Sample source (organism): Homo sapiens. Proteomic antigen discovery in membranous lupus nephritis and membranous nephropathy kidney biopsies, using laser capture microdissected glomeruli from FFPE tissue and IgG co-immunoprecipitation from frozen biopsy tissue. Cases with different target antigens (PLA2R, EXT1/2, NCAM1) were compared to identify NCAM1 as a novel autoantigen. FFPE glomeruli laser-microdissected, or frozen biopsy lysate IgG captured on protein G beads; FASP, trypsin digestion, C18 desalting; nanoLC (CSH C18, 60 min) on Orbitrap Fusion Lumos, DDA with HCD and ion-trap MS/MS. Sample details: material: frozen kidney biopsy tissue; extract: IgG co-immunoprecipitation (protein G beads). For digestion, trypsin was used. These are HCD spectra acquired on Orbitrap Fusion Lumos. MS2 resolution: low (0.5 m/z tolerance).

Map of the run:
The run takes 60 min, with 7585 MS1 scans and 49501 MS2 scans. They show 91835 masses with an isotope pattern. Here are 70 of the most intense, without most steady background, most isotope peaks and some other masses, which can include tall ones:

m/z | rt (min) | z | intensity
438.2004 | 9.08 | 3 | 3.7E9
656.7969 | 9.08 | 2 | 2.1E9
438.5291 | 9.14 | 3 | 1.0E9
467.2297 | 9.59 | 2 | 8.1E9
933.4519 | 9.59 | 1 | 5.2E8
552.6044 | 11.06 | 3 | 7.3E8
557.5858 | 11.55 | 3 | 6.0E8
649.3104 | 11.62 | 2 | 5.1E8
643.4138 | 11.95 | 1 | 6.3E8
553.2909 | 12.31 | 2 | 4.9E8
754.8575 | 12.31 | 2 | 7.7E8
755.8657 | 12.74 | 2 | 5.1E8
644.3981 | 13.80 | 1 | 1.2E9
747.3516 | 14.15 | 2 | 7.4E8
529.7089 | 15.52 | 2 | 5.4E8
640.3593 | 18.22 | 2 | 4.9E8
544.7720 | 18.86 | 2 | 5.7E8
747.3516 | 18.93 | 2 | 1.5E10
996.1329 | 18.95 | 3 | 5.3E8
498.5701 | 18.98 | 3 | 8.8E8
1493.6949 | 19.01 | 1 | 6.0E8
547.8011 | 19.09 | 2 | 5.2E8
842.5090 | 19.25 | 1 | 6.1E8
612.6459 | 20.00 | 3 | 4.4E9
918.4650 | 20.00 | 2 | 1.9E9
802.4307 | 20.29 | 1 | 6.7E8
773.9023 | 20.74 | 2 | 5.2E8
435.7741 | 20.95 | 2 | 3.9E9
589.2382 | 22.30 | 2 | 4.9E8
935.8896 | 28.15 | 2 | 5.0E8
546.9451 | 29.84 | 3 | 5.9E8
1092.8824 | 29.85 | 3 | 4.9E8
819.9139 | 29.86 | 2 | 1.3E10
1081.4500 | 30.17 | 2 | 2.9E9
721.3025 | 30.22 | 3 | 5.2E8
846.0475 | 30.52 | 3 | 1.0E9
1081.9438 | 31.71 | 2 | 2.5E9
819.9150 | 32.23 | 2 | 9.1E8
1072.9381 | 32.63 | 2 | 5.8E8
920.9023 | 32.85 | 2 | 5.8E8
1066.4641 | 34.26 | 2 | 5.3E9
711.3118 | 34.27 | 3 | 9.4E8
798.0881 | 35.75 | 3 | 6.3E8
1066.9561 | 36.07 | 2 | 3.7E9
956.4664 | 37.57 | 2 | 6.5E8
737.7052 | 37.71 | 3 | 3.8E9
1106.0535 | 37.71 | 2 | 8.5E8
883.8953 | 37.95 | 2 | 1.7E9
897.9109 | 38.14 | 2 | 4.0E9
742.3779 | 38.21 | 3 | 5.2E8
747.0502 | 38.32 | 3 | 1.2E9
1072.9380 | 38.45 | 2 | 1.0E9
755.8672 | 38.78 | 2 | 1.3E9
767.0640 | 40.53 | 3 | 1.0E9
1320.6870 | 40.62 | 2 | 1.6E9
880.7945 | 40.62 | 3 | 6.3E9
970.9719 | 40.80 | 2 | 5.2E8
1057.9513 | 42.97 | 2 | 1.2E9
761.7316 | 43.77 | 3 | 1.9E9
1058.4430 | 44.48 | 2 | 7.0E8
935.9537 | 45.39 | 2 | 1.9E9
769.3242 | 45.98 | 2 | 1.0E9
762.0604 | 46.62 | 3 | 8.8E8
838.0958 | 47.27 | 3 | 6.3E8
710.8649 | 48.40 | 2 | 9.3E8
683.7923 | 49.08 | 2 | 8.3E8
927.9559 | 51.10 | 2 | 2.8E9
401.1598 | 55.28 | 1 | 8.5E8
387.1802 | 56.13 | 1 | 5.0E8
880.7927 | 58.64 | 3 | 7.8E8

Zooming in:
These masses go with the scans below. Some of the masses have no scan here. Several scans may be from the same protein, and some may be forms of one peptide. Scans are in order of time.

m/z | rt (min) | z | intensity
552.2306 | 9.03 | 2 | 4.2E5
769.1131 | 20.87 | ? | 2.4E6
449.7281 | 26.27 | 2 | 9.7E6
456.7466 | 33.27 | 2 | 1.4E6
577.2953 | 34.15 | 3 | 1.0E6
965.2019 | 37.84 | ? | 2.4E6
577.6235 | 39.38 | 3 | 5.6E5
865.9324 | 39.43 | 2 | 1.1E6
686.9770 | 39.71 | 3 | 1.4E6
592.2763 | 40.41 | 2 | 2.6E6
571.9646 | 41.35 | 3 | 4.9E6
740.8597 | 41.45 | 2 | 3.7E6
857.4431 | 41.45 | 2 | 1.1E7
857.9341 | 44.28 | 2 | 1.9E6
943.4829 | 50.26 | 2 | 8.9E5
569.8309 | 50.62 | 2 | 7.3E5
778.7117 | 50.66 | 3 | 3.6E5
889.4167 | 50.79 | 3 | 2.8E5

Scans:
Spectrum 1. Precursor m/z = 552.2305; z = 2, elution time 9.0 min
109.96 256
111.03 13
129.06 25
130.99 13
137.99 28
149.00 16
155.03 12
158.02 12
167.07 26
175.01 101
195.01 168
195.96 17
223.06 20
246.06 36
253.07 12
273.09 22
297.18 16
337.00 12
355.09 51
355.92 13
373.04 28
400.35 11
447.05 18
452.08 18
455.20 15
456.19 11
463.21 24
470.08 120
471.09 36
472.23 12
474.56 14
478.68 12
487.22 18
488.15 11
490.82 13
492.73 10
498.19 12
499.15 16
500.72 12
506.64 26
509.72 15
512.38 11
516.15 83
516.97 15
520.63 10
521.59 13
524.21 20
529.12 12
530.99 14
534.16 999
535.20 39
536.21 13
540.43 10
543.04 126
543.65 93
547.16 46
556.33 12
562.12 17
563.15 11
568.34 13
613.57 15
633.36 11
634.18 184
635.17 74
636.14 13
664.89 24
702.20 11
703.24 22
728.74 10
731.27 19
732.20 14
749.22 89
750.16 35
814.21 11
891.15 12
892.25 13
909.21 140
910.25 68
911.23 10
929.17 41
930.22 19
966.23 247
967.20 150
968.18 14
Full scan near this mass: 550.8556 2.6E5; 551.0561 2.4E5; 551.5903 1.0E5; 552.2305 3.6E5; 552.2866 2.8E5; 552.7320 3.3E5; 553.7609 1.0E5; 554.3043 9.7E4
Fragment assignments:
* 167.07 = a2
* 175.01 = y1
* 195.01 = b2
* 273.09 = y2-NH3
* 355.09 = b3
* 355.92 = b3 iso1
* 470.08 = b4
* 471.09 = b4 iso1
* 543.04 = parent-H2O++
* 547.16 = y5
* 634.18 = y6
* 635.17 = y6 iso1
* 749.22 = y7
* 750.16 = y7 iso1
* 909.21 = y8
* 910.25 = y8 iso1
* 929.17 = b9
* 930.22 = b9 iso1
* 966.23 = y9
* 967.20 = y9 iso1
Proposed peptide: HGC(cam)N(deam)SGSIDR
How sure: very high, 98%
Other candidates: none
From: Tubulointerstitial nephritis antigen (TINAG, Q9UJW2)

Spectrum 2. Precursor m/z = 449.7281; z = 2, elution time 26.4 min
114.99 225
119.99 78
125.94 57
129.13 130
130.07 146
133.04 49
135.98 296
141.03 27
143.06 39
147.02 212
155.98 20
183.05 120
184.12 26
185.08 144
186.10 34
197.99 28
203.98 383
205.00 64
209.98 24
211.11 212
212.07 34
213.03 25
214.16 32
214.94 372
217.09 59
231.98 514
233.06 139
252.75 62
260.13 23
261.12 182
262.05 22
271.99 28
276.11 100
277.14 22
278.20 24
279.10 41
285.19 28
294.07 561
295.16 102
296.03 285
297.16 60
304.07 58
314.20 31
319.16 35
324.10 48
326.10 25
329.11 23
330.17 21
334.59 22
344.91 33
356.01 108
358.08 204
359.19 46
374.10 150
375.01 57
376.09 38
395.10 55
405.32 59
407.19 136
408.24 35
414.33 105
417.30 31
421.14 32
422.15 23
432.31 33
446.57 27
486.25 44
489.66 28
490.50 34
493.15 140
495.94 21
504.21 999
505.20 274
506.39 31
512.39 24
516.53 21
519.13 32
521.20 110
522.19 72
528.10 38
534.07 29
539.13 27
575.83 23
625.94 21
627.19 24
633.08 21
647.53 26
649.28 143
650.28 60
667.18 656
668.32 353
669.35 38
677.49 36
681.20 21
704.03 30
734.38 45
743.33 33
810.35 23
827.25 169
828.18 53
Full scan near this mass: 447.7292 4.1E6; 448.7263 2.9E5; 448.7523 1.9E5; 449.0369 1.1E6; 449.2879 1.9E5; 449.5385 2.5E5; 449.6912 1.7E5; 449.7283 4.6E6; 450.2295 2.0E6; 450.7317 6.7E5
Fragment assignments:
* 119.99 = immonium F
* 130.07 = y1-NH3
* 135.98 = immonium Y
* 147.02 = y1
* 203.98 = a2
* 231.98 = b2
* 276.11 = y2-H2O
* 294.07 = y2
* 395.10 = b3
* 407.19 = y3
* 408.24 = y3 iso1
* 414.33 = y6++
* 504.21 = y4
* 505.20 = y4 iso1
* 649.28 = y5-H2O
* 667.18 = y5
* 668.32 = y5 iso1
* 827.25 = y6
* 828.18 = y6 iso1
Proposed peptide: AC(cam)YPLFK
How sure: very high, 99%
Other candidates: none
From: Tubulointerstitial nephritis antigen (TINAG, Q9UJW2)

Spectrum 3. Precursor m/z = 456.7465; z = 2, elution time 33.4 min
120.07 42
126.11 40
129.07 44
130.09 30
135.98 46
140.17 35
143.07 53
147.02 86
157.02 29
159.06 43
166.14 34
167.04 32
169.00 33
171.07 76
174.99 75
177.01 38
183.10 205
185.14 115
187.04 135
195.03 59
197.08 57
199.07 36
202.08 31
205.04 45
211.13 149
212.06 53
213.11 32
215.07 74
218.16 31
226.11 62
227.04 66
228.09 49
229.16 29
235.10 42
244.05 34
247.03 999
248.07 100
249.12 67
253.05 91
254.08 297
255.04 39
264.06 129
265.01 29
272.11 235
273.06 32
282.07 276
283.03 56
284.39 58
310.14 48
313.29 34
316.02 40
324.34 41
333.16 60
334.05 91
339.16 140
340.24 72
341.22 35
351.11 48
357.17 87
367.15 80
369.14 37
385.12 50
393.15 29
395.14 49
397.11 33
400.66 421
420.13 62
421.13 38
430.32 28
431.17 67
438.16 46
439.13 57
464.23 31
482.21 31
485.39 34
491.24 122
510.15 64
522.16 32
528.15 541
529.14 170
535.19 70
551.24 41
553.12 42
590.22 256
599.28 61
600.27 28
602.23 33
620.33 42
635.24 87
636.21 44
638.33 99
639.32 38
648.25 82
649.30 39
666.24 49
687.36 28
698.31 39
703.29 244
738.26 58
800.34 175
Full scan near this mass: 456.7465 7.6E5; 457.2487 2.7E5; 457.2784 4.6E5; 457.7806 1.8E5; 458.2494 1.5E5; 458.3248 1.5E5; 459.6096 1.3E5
Fragment assignments:
* 143.07 = a2
* 171.07 = b2
* 244.05 = a3
* 247.03 = y2
* 254.08 = b3-H2O
* 272.11 = b3
* 334.05 = y3
* 357.17 = a4
* 367.15 = b4-H2O
* 385.12 = b4
* 431.17 = y4
* 464.23 = b5-H2O
* 482.21 = b5
* 510.15 = y5-H2O
* 528.15 = y5
* 529.14 = y5 iso1
* 638.33 = a7
* 648.25 = b7-H2O
* 649.30 = b7-H2O iso1
* 666.24 = b7
Proposed peptide: LGTLPPSPM
How sure: very high, 99%
Other candidates: none
From: Tubulointerstitial nephritis antigen (TINAG, Q9UJW2)

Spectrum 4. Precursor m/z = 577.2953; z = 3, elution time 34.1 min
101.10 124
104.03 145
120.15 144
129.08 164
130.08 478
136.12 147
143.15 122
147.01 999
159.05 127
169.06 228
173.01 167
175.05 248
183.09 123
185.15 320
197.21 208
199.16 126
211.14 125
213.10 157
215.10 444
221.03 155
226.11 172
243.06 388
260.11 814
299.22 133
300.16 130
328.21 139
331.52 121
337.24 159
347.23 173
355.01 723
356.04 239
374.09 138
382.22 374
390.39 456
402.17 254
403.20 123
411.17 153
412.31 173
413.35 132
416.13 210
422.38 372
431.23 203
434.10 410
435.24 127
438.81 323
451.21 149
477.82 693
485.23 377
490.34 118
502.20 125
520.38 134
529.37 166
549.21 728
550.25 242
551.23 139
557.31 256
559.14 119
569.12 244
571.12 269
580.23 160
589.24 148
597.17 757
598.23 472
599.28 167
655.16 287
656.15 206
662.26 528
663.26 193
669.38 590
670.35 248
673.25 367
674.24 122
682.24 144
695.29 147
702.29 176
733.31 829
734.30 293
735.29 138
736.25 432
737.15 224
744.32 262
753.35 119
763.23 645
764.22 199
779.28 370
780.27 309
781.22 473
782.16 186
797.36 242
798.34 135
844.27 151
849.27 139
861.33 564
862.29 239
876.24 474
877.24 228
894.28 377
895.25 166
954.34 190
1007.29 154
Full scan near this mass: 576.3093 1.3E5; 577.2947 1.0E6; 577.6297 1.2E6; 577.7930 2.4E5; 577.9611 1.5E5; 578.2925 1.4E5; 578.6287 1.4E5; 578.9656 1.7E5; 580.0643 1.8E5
Fragment assignments:
* 104.03 = immonium M
* 175.05 = y1
* 215.10 = a2
* 243.06 = b2
* 374.09 = b3
* 402.17 = y3
* 431.23 = y7++
* 502.20 = b4
* 529.37 = y9++
* 549.21 = y4
* 550.25 = y4 iso1
* 655.16 = b6-H2O
* 662.26 = y5
* 663.26 = y5 iso1
* 673.25 = b6
* 674.24 = b6 iso1
* 733.31 = y6
* 734.30 = y6 iso1
* 744.32 = y13++
* 861.33 = y7
* 862.29 = y7 iso1
Proposed peptide: EIMQNGPVQAIM(ox)QVR
How sure: very high, 99%
Other candidates: none
From: Tubulointerstitial nephritis antigen (TINAG, Q9UJW2)

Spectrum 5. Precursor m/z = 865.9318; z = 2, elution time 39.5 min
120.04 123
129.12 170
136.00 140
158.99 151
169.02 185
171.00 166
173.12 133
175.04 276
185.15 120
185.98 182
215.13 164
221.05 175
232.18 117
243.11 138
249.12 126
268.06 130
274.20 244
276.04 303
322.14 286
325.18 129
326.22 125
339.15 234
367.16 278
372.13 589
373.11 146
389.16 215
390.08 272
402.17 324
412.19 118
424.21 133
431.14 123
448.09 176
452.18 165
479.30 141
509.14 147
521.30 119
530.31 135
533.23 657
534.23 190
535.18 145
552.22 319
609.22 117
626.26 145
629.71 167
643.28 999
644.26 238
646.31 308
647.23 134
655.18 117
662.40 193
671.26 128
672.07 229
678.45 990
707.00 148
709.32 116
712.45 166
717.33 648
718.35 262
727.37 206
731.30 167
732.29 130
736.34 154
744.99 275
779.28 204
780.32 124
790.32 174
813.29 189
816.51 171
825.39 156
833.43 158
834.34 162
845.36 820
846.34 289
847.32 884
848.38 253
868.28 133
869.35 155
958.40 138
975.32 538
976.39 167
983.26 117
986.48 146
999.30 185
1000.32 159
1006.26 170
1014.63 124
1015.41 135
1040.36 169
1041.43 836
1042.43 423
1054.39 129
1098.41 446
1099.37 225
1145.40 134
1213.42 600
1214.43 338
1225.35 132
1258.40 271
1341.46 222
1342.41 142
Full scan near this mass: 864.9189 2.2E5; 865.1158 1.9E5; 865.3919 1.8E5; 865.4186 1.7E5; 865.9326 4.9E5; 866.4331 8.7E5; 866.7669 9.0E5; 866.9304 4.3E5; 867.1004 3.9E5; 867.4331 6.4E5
Relative to scan 4, this peptide measures about 0.98 Da heavier. Shared peaks include that scan's b2, y1 and y3.
Fragment assignments:
* 175.04 = y1
* 215.13 = a2
* 243.11 = b2
* 274.20 = y2
* 372.13 = b3-H2O
* 373.11 = b3-H2O iso1
* 390.08 = b3
* 402.17 = y3
* 521.30 = y9++
* 533.23 = y4
* 534.23 = y4 iso1
* 646.31 = y5
* 647.23 = y5 iso1
* 671.26 = y12++
* 717.33 = y6
* 718.35 = y6 iso1
* 744.99 = y13++
* 845.36 = y7
* 846.34 = y7 iso1
* 868.28 = b8-H2O
* 1041.43 = y9
* 1042.43 = y9 iso1
* 1098.41 = y10
* 1099.37 = y10 iso1
* 1213.42 = y11
* 1214.43 = y11 iso1
Proposed peptide: EIM(ox)QN(deam)GPVQAIMQVR
How sure: very high, 98%
Other candidates: none
From: Tubulointerstitial nephritis antigen (TINAG, Q9UJW2)

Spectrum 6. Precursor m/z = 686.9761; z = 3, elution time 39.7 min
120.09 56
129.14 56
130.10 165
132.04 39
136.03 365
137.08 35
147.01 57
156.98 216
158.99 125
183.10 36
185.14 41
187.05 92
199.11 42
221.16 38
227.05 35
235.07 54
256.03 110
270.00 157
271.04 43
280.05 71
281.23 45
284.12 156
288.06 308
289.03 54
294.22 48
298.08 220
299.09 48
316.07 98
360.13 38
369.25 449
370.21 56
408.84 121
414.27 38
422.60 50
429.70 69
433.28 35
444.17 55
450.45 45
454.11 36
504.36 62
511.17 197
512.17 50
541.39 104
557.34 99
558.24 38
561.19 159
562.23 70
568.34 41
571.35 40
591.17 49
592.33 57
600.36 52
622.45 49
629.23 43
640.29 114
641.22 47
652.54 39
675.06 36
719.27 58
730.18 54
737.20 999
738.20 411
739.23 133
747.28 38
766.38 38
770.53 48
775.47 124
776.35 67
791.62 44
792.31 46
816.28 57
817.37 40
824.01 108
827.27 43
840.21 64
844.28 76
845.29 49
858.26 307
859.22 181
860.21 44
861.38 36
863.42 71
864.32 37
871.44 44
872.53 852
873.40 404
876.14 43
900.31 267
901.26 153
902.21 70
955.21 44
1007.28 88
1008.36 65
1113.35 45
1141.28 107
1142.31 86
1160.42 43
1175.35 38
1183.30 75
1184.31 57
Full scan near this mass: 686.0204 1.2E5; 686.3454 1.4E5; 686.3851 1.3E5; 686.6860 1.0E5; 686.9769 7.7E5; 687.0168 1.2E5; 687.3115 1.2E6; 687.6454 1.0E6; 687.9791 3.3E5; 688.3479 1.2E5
Fragment assignments:
* 120.09 = immonium F
* 130.10 = y1-NH3
* 136.03 = immonium Y
* 147.01 = y1
* 158.99 = immonium W
* 256.03 = y4++ or b4++
* 288.06 = a2
* 294.22 = y2
* 298.08 = b2-H2O
* 316.07 = b2
* 369.25 = y6++
* 454.11 = y3
* 511.17 = y4
* 512.17 = y4 iso1
* 592.33 = y9++
* 629.23 = b5-H2O
* 640.29 = y5
* 641.22 = y5 iso1
* 719.27 = y6-H2O
* 737.20 = y6
* 738.20 = y6 iso1
* 775.47 = y12++
* 824.01 = y13++
* 858.26 = b7-H2O
* 859.22 = b7-H2O iso1
* 872.53 = y14++
* 900.31 = y7
* 901.26 = y7 iso1
Proposed peptide: EWPPHTQPWYPEGC(cam)FK
How sure: very high, 99%
Other candidates: none
From: Tubulointerstitial nephritis antigen (TINAG, Q9UJW2)

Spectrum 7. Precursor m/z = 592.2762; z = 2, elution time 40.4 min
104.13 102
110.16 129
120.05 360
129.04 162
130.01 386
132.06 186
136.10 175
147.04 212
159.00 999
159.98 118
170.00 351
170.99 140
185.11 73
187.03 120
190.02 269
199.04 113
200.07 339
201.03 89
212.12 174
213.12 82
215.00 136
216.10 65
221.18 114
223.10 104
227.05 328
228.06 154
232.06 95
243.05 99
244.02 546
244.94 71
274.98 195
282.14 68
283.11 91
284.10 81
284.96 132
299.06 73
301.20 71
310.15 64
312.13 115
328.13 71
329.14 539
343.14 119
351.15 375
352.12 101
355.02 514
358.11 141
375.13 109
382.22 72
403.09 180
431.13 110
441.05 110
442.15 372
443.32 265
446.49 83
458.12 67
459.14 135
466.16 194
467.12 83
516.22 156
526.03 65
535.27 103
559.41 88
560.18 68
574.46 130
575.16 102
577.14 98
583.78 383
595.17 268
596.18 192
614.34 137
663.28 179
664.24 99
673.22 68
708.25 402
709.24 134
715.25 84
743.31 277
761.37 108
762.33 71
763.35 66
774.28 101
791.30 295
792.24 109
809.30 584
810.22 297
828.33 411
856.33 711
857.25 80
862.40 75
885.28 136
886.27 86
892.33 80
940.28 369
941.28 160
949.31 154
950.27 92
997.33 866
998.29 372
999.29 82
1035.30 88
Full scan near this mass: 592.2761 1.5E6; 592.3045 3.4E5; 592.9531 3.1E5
Fragment assignments:
* 120.05 = immonium F
* 129.04 = y1-H2O
* 130.01 = y1-NH3
* 147.04 = y1
* 244.02 = b2
* 351.15 = y3
* 352.12 = y3 iso1
* 375.13 = b3
* 458.12 = b4-H2O
* 466.16 = y4
* 467.12 = y4 iso1
* 577.14 = y5-H2O
* 595.17 = y5
* 708.25 = y6
* 709.24 = y6 iso1
* 791.30 = y7-H2O
* 792.24 = y7-H2O iso1
* 809.30 = y7
* 810.22 = y7 iso1
* 940.28 = y8
* 941.28 = y8 iso1
* 997.33 = y9
* 998.29 = y9 iso1
Proposed peptide: WGMTLEDGFK
How sure: very high, 99%
Other candidates: none
From: Tubulointerstitial nephritis antigen (TINAG, Q9UJW2)

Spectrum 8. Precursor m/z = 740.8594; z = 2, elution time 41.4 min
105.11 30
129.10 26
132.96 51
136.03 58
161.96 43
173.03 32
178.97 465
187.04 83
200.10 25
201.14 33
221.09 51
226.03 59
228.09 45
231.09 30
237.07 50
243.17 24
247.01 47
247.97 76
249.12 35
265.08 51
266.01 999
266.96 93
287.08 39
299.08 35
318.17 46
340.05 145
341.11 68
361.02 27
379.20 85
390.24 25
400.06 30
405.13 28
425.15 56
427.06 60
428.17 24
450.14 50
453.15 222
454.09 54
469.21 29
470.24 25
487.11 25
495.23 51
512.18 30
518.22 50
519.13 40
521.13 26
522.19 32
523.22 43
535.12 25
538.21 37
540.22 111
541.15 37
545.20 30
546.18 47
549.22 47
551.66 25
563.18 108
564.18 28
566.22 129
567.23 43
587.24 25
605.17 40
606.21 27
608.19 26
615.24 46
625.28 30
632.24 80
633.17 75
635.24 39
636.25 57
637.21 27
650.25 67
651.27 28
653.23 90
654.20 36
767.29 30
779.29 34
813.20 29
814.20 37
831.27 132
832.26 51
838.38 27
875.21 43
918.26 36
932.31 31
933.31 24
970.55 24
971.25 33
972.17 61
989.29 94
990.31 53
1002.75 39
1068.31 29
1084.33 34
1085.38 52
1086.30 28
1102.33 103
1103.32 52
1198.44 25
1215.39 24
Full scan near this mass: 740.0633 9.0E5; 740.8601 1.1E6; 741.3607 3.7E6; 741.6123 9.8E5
Fragment assignments:
* 178.97 = y1
* 237.07 = a2
* 247.01 = b2-H2O
* 265.08 = b2
* 266.01 = y2
* 379.20 = y3
* 450.14 = b4
* 535.12 = a5
* 545.20 = b5-H2O
* 546.18 = b5-NH3
* 563.18 = b5
* 564.18 = b5 iso1
* 606.21 = y5
* 632.24 = b6-H2O
* 650.25 = b6
* 651.27 = b6 iso1
* 831.27 = y7
* 832.26 = y7 iso1
* 918.26 = y8
* 989.29 = b9
* 990.31 = b9 iso1
* 1102.33 = b10
* 1103.32 = b10 iso1
Proposed peptide: YTANLSPQNLISC(cam)
How sure: very high, 99%
Other candidates: none
From: Tubulointerstitial nephritis antigen (TINAG, Q9UJW2)

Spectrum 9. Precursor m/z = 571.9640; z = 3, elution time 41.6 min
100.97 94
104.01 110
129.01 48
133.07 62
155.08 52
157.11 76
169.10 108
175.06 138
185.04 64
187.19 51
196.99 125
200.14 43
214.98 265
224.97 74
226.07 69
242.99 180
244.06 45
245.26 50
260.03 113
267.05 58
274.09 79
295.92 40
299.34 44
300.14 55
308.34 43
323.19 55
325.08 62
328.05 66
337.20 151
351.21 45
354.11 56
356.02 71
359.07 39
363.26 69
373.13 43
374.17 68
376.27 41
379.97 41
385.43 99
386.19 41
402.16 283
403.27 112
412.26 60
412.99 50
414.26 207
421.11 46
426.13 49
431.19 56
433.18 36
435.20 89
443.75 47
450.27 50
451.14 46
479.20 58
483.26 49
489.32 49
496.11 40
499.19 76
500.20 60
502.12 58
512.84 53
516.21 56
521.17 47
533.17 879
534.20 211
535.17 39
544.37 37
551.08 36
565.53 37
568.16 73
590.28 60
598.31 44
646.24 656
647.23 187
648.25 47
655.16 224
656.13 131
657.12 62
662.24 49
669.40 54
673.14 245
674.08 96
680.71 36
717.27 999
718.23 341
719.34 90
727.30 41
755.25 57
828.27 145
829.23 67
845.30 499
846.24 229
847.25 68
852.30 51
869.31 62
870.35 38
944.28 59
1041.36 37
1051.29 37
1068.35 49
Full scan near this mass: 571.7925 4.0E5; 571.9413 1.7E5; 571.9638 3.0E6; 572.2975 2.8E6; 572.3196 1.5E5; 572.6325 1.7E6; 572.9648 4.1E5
Against scan 4, this peptide measures about 15.99 Da lighter. Recurring here: that scan's b2, b4, b6, y1 and y3. Shifted by that mass, divided by the ion's charge: scan 4's y4 to 533.17, y5 to 646.24, y6 to 717.27, y7 to 845.30, y9++ to 521.17.
Fragment assignments:
* 104.01 = immonium M
* 175.06 = y1
* 214.98 = a2
* 224.97 = b2-H2O
* 242.99 = b2
* 274.09 = y2
* 337.20 = b6++
* 356.02 = b3-H2O
* 385.43 = b7++
* 402.16 = y3
* 435.20 = b8++
* 502.12 = b4
* 521.17 = y9++
* 533.17 = y4
* 534.20 = y4 iso1
* 646.24 = y5
* 647.23 = y5 iso1
* 655.16 = b6-H2O
* 673.14 = b6
* 674.08 = b6 iso1
* 717.27 = y6
* 718.23 = y6 iso1
* 845.30 = y7
* 846.24 = y7 iso1
* 869.31 = b8
* 870.35 = b8 iso1
* 1068.35 = b10
Proposed peptide: EIMQNGPVQAIMQVR
How sure: very high, 99%
Other candidates: none
From: Tubulointerstitial nephritis antigen (TINAG, Q9UJW2)

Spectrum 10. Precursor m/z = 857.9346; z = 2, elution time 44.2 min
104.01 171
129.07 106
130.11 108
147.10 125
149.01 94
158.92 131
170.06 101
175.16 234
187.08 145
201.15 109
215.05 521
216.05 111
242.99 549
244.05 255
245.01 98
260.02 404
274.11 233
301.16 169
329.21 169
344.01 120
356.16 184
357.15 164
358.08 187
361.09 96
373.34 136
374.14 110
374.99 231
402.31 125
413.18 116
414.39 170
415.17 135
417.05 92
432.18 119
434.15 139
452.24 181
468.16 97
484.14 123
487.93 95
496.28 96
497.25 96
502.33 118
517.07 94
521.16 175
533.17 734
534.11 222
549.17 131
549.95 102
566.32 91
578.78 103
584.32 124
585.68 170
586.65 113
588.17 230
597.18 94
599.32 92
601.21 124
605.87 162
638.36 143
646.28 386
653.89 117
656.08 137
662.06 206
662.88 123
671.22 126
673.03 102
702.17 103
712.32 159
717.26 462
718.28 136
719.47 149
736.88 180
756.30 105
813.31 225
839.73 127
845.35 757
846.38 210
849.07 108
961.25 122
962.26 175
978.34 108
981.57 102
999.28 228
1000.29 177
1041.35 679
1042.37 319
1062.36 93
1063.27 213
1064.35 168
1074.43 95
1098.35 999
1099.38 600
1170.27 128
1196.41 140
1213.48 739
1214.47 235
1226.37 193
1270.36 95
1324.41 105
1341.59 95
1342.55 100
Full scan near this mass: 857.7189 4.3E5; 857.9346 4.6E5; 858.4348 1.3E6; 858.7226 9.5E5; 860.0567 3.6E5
Relative to scan 9, the neutral mass is about 0.98 Da heavier. The peaks in common include that scan's b2, y2, y4, y5, y6, y7 and y9++.
Fragment assignments:
* 104.01 = immonium M
* 215.05 = a2
* 242.99 = b2
* 274.11 = y2
* 484.14 = b4-H2O
* 521.16 = y9++
* 533.17 = y4
* 534.11 = y4 iso1
* 646.28 = y5
* 656.08 = b6-H2O
* 671.22 = y12++
* 717.26 = y6
* 718.28 = y6 iso1
* 736.88 = y13++
* 845.35 = y7
* 846.38 = y7 iso1
* 849.07 = parent-H2O++
* 1041.35 = y9
* 1042.37 = y9 iso1
* 1098.35 = y10
* 1099.38 = y10 iso1
* 1213.48 = y11
* 1214.47 = y11 iso1
* 1341.59 = y12
* 1342.55 = y12 iso1
Proposed peptide: EIMQN(deam)GPVQAIMQVR
How sure: high, 95%
Other candidates: none
From: Tubulointerstitial nephritis antigen (TINAG, Q9UJW2)

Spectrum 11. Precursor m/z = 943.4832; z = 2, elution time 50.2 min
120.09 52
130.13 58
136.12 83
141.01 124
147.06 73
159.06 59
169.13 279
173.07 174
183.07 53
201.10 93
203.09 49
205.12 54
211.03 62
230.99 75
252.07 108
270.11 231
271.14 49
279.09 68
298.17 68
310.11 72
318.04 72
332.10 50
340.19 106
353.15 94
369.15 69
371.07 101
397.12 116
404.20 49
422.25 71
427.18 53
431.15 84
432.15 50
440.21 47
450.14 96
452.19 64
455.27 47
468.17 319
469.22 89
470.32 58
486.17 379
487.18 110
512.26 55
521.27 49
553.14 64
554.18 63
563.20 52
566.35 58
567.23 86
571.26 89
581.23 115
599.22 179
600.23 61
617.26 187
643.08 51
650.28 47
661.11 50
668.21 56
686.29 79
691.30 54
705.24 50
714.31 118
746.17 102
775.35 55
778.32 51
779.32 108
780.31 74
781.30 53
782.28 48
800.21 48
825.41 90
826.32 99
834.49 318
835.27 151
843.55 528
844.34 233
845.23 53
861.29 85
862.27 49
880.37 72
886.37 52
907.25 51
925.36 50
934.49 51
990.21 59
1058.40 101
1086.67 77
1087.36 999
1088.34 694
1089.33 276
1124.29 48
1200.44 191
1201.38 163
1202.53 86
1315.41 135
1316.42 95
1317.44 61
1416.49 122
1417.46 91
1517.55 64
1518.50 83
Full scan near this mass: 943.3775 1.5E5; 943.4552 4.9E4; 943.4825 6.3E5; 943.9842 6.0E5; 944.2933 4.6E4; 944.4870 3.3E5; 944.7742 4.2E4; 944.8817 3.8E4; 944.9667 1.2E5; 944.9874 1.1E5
Fragment assignments:
* 120.09 = immonium F
* 136.12 = immonium Y
* 147.06 = y1
* 173.07 = a2
* 183.07 = b2-H2O
* 201.10 = b2
* 270.11 = a3
* 298.17 = b3
* 310.11 = y2
* 369.15 = b4
* 397.12 = y3
* 450.14 = y4-H2O
* 452.19 = b5-H2O
* 468.17 = y4
* 469.22 = y4 iso1
* 553.14 = b6-H2O
* 567.23 = y5
* 571.26 = b6
* 668.21 = b7-H2O
* 686.29 = b7
* 714.31 = y6
* 834.49 = y15-H2O++
* 843.55 = y15++
* 861.29 = y7
* 862.27 = y7 iso1
* 934.49 = parent-H2O++
* 990.21 = y8
* 1087.36 = y9
* 1088.34 = y9 iso1
* 1200.44 = y10
* 1201.38 = y10 iso1
* 1315.41 = y11
* 1316.42 = y11 iso1
* 1416.49 = y12
* 1417.46 = y12 iso1
* 1517.55 = y13
Proposed peptide: SLPATTDLPEFFVASYK
How sure: very high, 99%
Other candidates: none
From: Tubulointerstitial nephritis antigen (TINAG, Q9UJW2)

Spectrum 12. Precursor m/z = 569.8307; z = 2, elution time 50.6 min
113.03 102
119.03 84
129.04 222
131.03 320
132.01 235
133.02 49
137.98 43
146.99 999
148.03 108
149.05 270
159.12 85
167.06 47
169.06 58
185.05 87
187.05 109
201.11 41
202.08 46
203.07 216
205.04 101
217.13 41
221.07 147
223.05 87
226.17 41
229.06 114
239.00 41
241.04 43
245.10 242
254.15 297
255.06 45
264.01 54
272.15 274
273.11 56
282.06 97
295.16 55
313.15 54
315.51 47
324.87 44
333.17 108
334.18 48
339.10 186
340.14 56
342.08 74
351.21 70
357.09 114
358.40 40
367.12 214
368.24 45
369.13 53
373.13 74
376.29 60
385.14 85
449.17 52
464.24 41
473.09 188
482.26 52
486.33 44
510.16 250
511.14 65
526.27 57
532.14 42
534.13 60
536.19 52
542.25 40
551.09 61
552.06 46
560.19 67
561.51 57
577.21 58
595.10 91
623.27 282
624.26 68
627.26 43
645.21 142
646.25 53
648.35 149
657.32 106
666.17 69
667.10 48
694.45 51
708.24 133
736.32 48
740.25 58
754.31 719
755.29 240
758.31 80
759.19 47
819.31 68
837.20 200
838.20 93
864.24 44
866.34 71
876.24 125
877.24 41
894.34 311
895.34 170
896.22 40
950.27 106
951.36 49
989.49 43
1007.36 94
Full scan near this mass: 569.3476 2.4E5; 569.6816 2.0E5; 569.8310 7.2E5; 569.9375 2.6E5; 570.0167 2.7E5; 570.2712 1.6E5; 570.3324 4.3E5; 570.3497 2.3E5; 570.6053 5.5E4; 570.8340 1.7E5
Against scan 3, this peptide measures about 226.17 Da heavier. Recurring here: scan 3's b3, b4 and b5. Moved by the same mass: scan 3's y2 to 473.09 (y4 here), y3 to 560.19 (y5 here), y4 to 657.32 (y6 here), y5 to 754.31 (y7 here).
Fragment assignments:
* 132.01 = y1
* 245.10 = y2
* 254.15 = b3-H2O
* 272.15 = b3
* 357.09 = a4
* 367.12 = b4-H2O
* 368.24 = b4-H2O iso1
* 385.14 = b4
* 464.24 = b5-H2O
* 473.09 = y4
* 482.26 = b5
* 542.25 = y5-H2O
* 560.19 = y5
* 648.35 = b7-H2O
* 657.32 = y6
* 736.32 = y7-H2O
* 754.31 = y7
* 755.29 = y7 iso1
* 894.34 = b9
* 895.34 = b9 iso1
* 989.49 = b10-H2O
Proposed peptide: LGTLPPSPMLL
How sure: very high, 99%
Other candidates: none
From: Tubulointerstitial nephritis antigen (TINAG, Q9UJW2)

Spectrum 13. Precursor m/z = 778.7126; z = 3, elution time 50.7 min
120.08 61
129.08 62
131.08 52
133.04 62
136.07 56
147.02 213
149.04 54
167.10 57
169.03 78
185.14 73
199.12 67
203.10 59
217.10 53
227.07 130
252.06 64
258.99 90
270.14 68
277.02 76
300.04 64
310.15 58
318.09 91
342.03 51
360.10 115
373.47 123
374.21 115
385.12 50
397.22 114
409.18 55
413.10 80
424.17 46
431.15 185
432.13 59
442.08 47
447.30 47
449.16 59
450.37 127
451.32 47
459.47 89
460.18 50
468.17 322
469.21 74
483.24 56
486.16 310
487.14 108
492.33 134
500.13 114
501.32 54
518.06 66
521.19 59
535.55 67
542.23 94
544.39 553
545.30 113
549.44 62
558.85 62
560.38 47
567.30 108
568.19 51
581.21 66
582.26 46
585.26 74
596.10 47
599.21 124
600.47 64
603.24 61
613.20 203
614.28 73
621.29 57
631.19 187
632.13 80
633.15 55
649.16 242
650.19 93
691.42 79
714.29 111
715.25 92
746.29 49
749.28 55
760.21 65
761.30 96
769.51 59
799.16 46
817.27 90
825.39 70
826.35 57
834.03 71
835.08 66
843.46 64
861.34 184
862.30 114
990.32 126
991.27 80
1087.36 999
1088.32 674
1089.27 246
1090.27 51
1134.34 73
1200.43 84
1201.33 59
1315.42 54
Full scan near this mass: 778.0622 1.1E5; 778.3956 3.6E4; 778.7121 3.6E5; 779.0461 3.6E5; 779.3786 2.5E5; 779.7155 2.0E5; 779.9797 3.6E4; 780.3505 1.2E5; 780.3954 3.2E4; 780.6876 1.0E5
Relative to scan 11, this peptide measures about 448.16 Da heavier. The peaks in common include scan 11's y3, y4, y5, y6, y7, y8, y9 and y10. Moved by the same mass: that scan's b2 to 649.16 (b6 here), b3 to 746.29 (b7 here), b4 to 817.27 (b8 here), b7 to 1134.34 (b11 here).
Fragment assignments:
* 120.08 = immonium F
* 136.07 = immonium Y
* 147.02 = y1
* 258.99 = b2-H2O
* 277.02 = b2
* 310.15 = y2
* 360.10 = b3-H2O
* 397.22 = y3
* 431.15 = y7++ or b4-H2O
* 449.16 = b4
* 468.17 = y4
* 469.21 = y4 iso1
* 518.06 = b5-H2O
* 544.39 = y9++
* 567.30 = y5
* 568.19 = y5 iso1
* 631.19 = b6-H2O
* 632.13 = b6-H2O iso1
* 649.16 = b6
* 650.19 = b6 iso1
* 714.29 = y6
* 746.29 = b7
* 817.27 = b8
* 861.34 = y7
* 862.30 = y7 iso1
* 990.32 = y8
* 991.27 = y8 iso1
* 1087.36 = y9
* 1088.32 = y9 iso1
* 1134.34 = b11
* 1200.43 = y10
* 1201.33 = y10 iso1
Proposed peptide: EM(ox)TASLPATTDLPEFFVASYK
How sure: very high, 99%
Other candidates: none
From: Tubulointerstitial nephritis antigen (TINAG, Q9UJW2)

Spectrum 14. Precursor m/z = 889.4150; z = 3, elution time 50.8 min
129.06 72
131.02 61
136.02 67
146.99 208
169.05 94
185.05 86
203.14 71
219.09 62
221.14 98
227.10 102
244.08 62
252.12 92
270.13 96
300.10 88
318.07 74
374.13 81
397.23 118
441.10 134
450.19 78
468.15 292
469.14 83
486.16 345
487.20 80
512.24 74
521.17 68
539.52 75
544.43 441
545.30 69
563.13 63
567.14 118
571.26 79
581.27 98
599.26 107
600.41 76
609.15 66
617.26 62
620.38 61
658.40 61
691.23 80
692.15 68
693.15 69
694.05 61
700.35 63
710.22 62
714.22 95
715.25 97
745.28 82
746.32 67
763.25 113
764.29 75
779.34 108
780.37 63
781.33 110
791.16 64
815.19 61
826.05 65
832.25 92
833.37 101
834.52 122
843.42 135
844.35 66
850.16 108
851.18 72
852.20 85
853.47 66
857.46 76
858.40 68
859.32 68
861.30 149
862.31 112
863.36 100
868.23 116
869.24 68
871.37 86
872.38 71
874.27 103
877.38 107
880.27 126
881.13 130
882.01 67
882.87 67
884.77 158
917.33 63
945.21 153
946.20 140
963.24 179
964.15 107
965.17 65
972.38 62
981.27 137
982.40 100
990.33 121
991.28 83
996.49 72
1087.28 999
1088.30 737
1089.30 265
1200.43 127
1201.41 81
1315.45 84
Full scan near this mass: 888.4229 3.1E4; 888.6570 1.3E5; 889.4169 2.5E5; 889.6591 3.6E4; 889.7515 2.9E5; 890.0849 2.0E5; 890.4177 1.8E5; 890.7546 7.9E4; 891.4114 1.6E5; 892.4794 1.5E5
Against scan 13, the neutral mass is about 332.11 Da heavier. Recurring here: that scan's y4, y5, y6, y7, y8, y9, y9++ and y10. Moved by the same mass: that scan's b2 to 609.15 (b5 here), b6 to 981.27 (b9 here).
Fragment assignments:
* 129.06 = y1-H2O
* 136.02 = immonium Y
* 146.99 = y1
* 219.09 = b2
* 450.19 = y4-H2O
* 468.15 = y4
* 469.14 = y4 iso1
* 544.43 = y9++
* 567.14 = y5
* 609.15 = b5
* 658.40 = y11++
* 693.15 = b6-NH3
* 710.22 = b6
* 714.22 = y6
* 781.33 = b15-H2O++ or b7
* 843.42 = y15++
* 850.16 = b8-H2O
* 861.30 = y7
* 868.23 = b8
* 869.24 = b8 iso1
* 963.24 = b9-H2O
* 964.15 = b9-H2O iso1
* 972.38 = y8-H2O
* 981.27 = b9
* 982.40 = b9 iso1
* 990.33 = y8
* 991.28 = y8 iso1
* 1087.28 = y9
* 1088.30 = y9 iso1
* 1200.43 = y10
* 1201.41 = y10 iso1
* 1315.45 = y11
Proposed peptide: SMNEM(ox)TASLPATTDLPEFFVASYK
How sure: high, 90%
Other candidates: SM(ox)NEMTASLPATTDLPEFFVASYK (very low, 5%)
The fragments leave the site open.
From: Tubulointerstitial nephritis antigen (TINAG, Q9UJW2)

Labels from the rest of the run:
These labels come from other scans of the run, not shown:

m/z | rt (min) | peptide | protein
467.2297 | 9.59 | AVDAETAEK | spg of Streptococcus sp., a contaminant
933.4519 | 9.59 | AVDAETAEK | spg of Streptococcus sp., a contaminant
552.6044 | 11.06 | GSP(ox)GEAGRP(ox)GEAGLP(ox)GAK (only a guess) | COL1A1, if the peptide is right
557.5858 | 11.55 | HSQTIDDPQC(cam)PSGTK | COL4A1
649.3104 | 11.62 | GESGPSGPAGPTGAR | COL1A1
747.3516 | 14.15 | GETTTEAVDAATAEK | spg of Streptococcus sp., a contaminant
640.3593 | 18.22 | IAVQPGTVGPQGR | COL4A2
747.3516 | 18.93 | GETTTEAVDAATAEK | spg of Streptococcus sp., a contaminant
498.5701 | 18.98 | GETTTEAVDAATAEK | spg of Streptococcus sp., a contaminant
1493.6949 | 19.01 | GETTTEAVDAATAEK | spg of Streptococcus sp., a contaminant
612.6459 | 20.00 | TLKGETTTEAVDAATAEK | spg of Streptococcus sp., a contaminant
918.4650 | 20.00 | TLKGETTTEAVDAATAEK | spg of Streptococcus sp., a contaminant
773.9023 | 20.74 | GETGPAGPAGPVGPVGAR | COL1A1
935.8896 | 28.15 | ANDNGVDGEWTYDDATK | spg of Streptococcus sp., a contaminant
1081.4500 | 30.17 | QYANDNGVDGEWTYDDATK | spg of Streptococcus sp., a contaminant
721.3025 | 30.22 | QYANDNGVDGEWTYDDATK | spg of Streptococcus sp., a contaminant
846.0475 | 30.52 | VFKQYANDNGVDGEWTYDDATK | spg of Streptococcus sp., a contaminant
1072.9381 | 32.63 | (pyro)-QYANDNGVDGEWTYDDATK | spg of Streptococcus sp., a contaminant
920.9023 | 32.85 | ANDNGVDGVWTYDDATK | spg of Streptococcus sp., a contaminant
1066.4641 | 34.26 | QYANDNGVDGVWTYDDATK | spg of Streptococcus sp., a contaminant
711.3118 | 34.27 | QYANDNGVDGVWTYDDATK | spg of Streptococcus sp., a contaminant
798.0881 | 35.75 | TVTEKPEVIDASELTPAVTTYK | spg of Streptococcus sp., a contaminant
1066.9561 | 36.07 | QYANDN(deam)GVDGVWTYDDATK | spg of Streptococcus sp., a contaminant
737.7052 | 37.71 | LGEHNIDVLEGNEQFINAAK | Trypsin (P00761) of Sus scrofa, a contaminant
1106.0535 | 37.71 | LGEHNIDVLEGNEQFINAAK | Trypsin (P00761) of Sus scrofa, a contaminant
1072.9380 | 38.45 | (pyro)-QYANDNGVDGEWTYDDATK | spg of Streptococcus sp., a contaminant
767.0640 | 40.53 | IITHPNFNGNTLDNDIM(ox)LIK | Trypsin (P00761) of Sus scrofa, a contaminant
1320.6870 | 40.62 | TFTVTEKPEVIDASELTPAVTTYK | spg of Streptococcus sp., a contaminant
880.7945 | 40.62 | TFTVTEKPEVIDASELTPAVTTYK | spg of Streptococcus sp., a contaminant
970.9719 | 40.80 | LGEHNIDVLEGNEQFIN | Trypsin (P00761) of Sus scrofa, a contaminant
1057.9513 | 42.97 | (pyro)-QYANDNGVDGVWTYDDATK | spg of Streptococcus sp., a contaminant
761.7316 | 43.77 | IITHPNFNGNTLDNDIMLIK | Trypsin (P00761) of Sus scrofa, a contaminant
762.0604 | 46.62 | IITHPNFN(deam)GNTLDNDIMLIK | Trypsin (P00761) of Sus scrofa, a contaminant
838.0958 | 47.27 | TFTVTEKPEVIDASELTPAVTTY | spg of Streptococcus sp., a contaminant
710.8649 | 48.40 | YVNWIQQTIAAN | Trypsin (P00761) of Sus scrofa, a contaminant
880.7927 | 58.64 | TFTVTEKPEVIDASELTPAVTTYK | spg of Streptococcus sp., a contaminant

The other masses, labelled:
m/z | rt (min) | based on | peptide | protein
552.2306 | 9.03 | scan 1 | HGC(cam)N(deam)SGSIDR | TINAG
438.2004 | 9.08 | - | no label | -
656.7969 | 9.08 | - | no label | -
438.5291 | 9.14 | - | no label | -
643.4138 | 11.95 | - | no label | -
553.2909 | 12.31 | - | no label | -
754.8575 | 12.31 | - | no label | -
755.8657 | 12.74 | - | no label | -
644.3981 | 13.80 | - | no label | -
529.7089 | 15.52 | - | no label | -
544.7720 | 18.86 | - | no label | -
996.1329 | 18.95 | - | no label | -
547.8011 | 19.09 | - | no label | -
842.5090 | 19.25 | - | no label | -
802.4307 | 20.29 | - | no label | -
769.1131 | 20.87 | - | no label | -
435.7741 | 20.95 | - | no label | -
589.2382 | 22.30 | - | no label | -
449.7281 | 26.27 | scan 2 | AC(cam)YPLFK | TINAG
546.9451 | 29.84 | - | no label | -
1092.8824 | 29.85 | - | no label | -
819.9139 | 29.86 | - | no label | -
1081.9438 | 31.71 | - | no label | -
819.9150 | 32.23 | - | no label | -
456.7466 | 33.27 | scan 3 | LGTLPPSPM | TINAG
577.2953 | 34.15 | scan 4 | EIMQNGPVQAIM(ox)QVR | TINAG
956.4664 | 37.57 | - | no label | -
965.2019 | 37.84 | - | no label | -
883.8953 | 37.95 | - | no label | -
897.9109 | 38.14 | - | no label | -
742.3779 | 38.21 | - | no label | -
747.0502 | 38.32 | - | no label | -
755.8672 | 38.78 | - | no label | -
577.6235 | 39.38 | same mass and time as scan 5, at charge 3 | EIM(ox)QN(deam)GPVQAIMQVR | TINAG
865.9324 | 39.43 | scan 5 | EIM(ox)QN(deam)GPVQAIMQVR | TINAG
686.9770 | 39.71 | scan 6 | EWPPHTQPWYPEGC(cam)FK | TINAG
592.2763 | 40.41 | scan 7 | WGMTLEDGFK | TINAG
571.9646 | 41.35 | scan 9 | EIMQNGPVQAIMQVR | TINAG
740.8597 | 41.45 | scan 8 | YTANLSPQNLISC(cam) | TINAG
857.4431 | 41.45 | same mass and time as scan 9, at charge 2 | EIMQNGPVQAIMQVR | TINAG
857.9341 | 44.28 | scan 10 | EIMQN(deam)GPVQAIMQVR | TINAG
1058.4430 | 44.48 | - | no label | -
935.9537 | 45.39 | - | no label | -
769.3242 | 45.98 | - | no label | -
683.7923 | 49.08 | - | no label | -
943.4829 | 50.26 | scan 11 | SLPATTDLPEFFVASYK | TINAG
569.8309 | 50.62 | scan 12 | LGTLPPSPMLL | TINAG
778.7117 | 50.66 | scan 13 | EM(ox)TASLPATTDLPEFFVASYK | TINAG
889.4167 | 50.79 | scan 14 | SMNEM(ox)TASLPATTDLPEFFVASYK (site uncertain) | TINAG
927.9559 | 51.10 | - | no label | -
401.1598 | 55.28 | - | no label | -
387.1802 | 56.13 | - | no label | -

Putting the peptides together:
- Scans 1, 2, 3, 4, 5, 6, 7, 8, 9, 10, 11, 12, 13 and 14: 11 peptides of Tubulointerstitial nephritis antigen (TINAG, Q9UJW2). These scans cover residues 107-122, 180-189, 192-226, 264-276, 282-291, 305-311 and 367-381 of its 476 residues.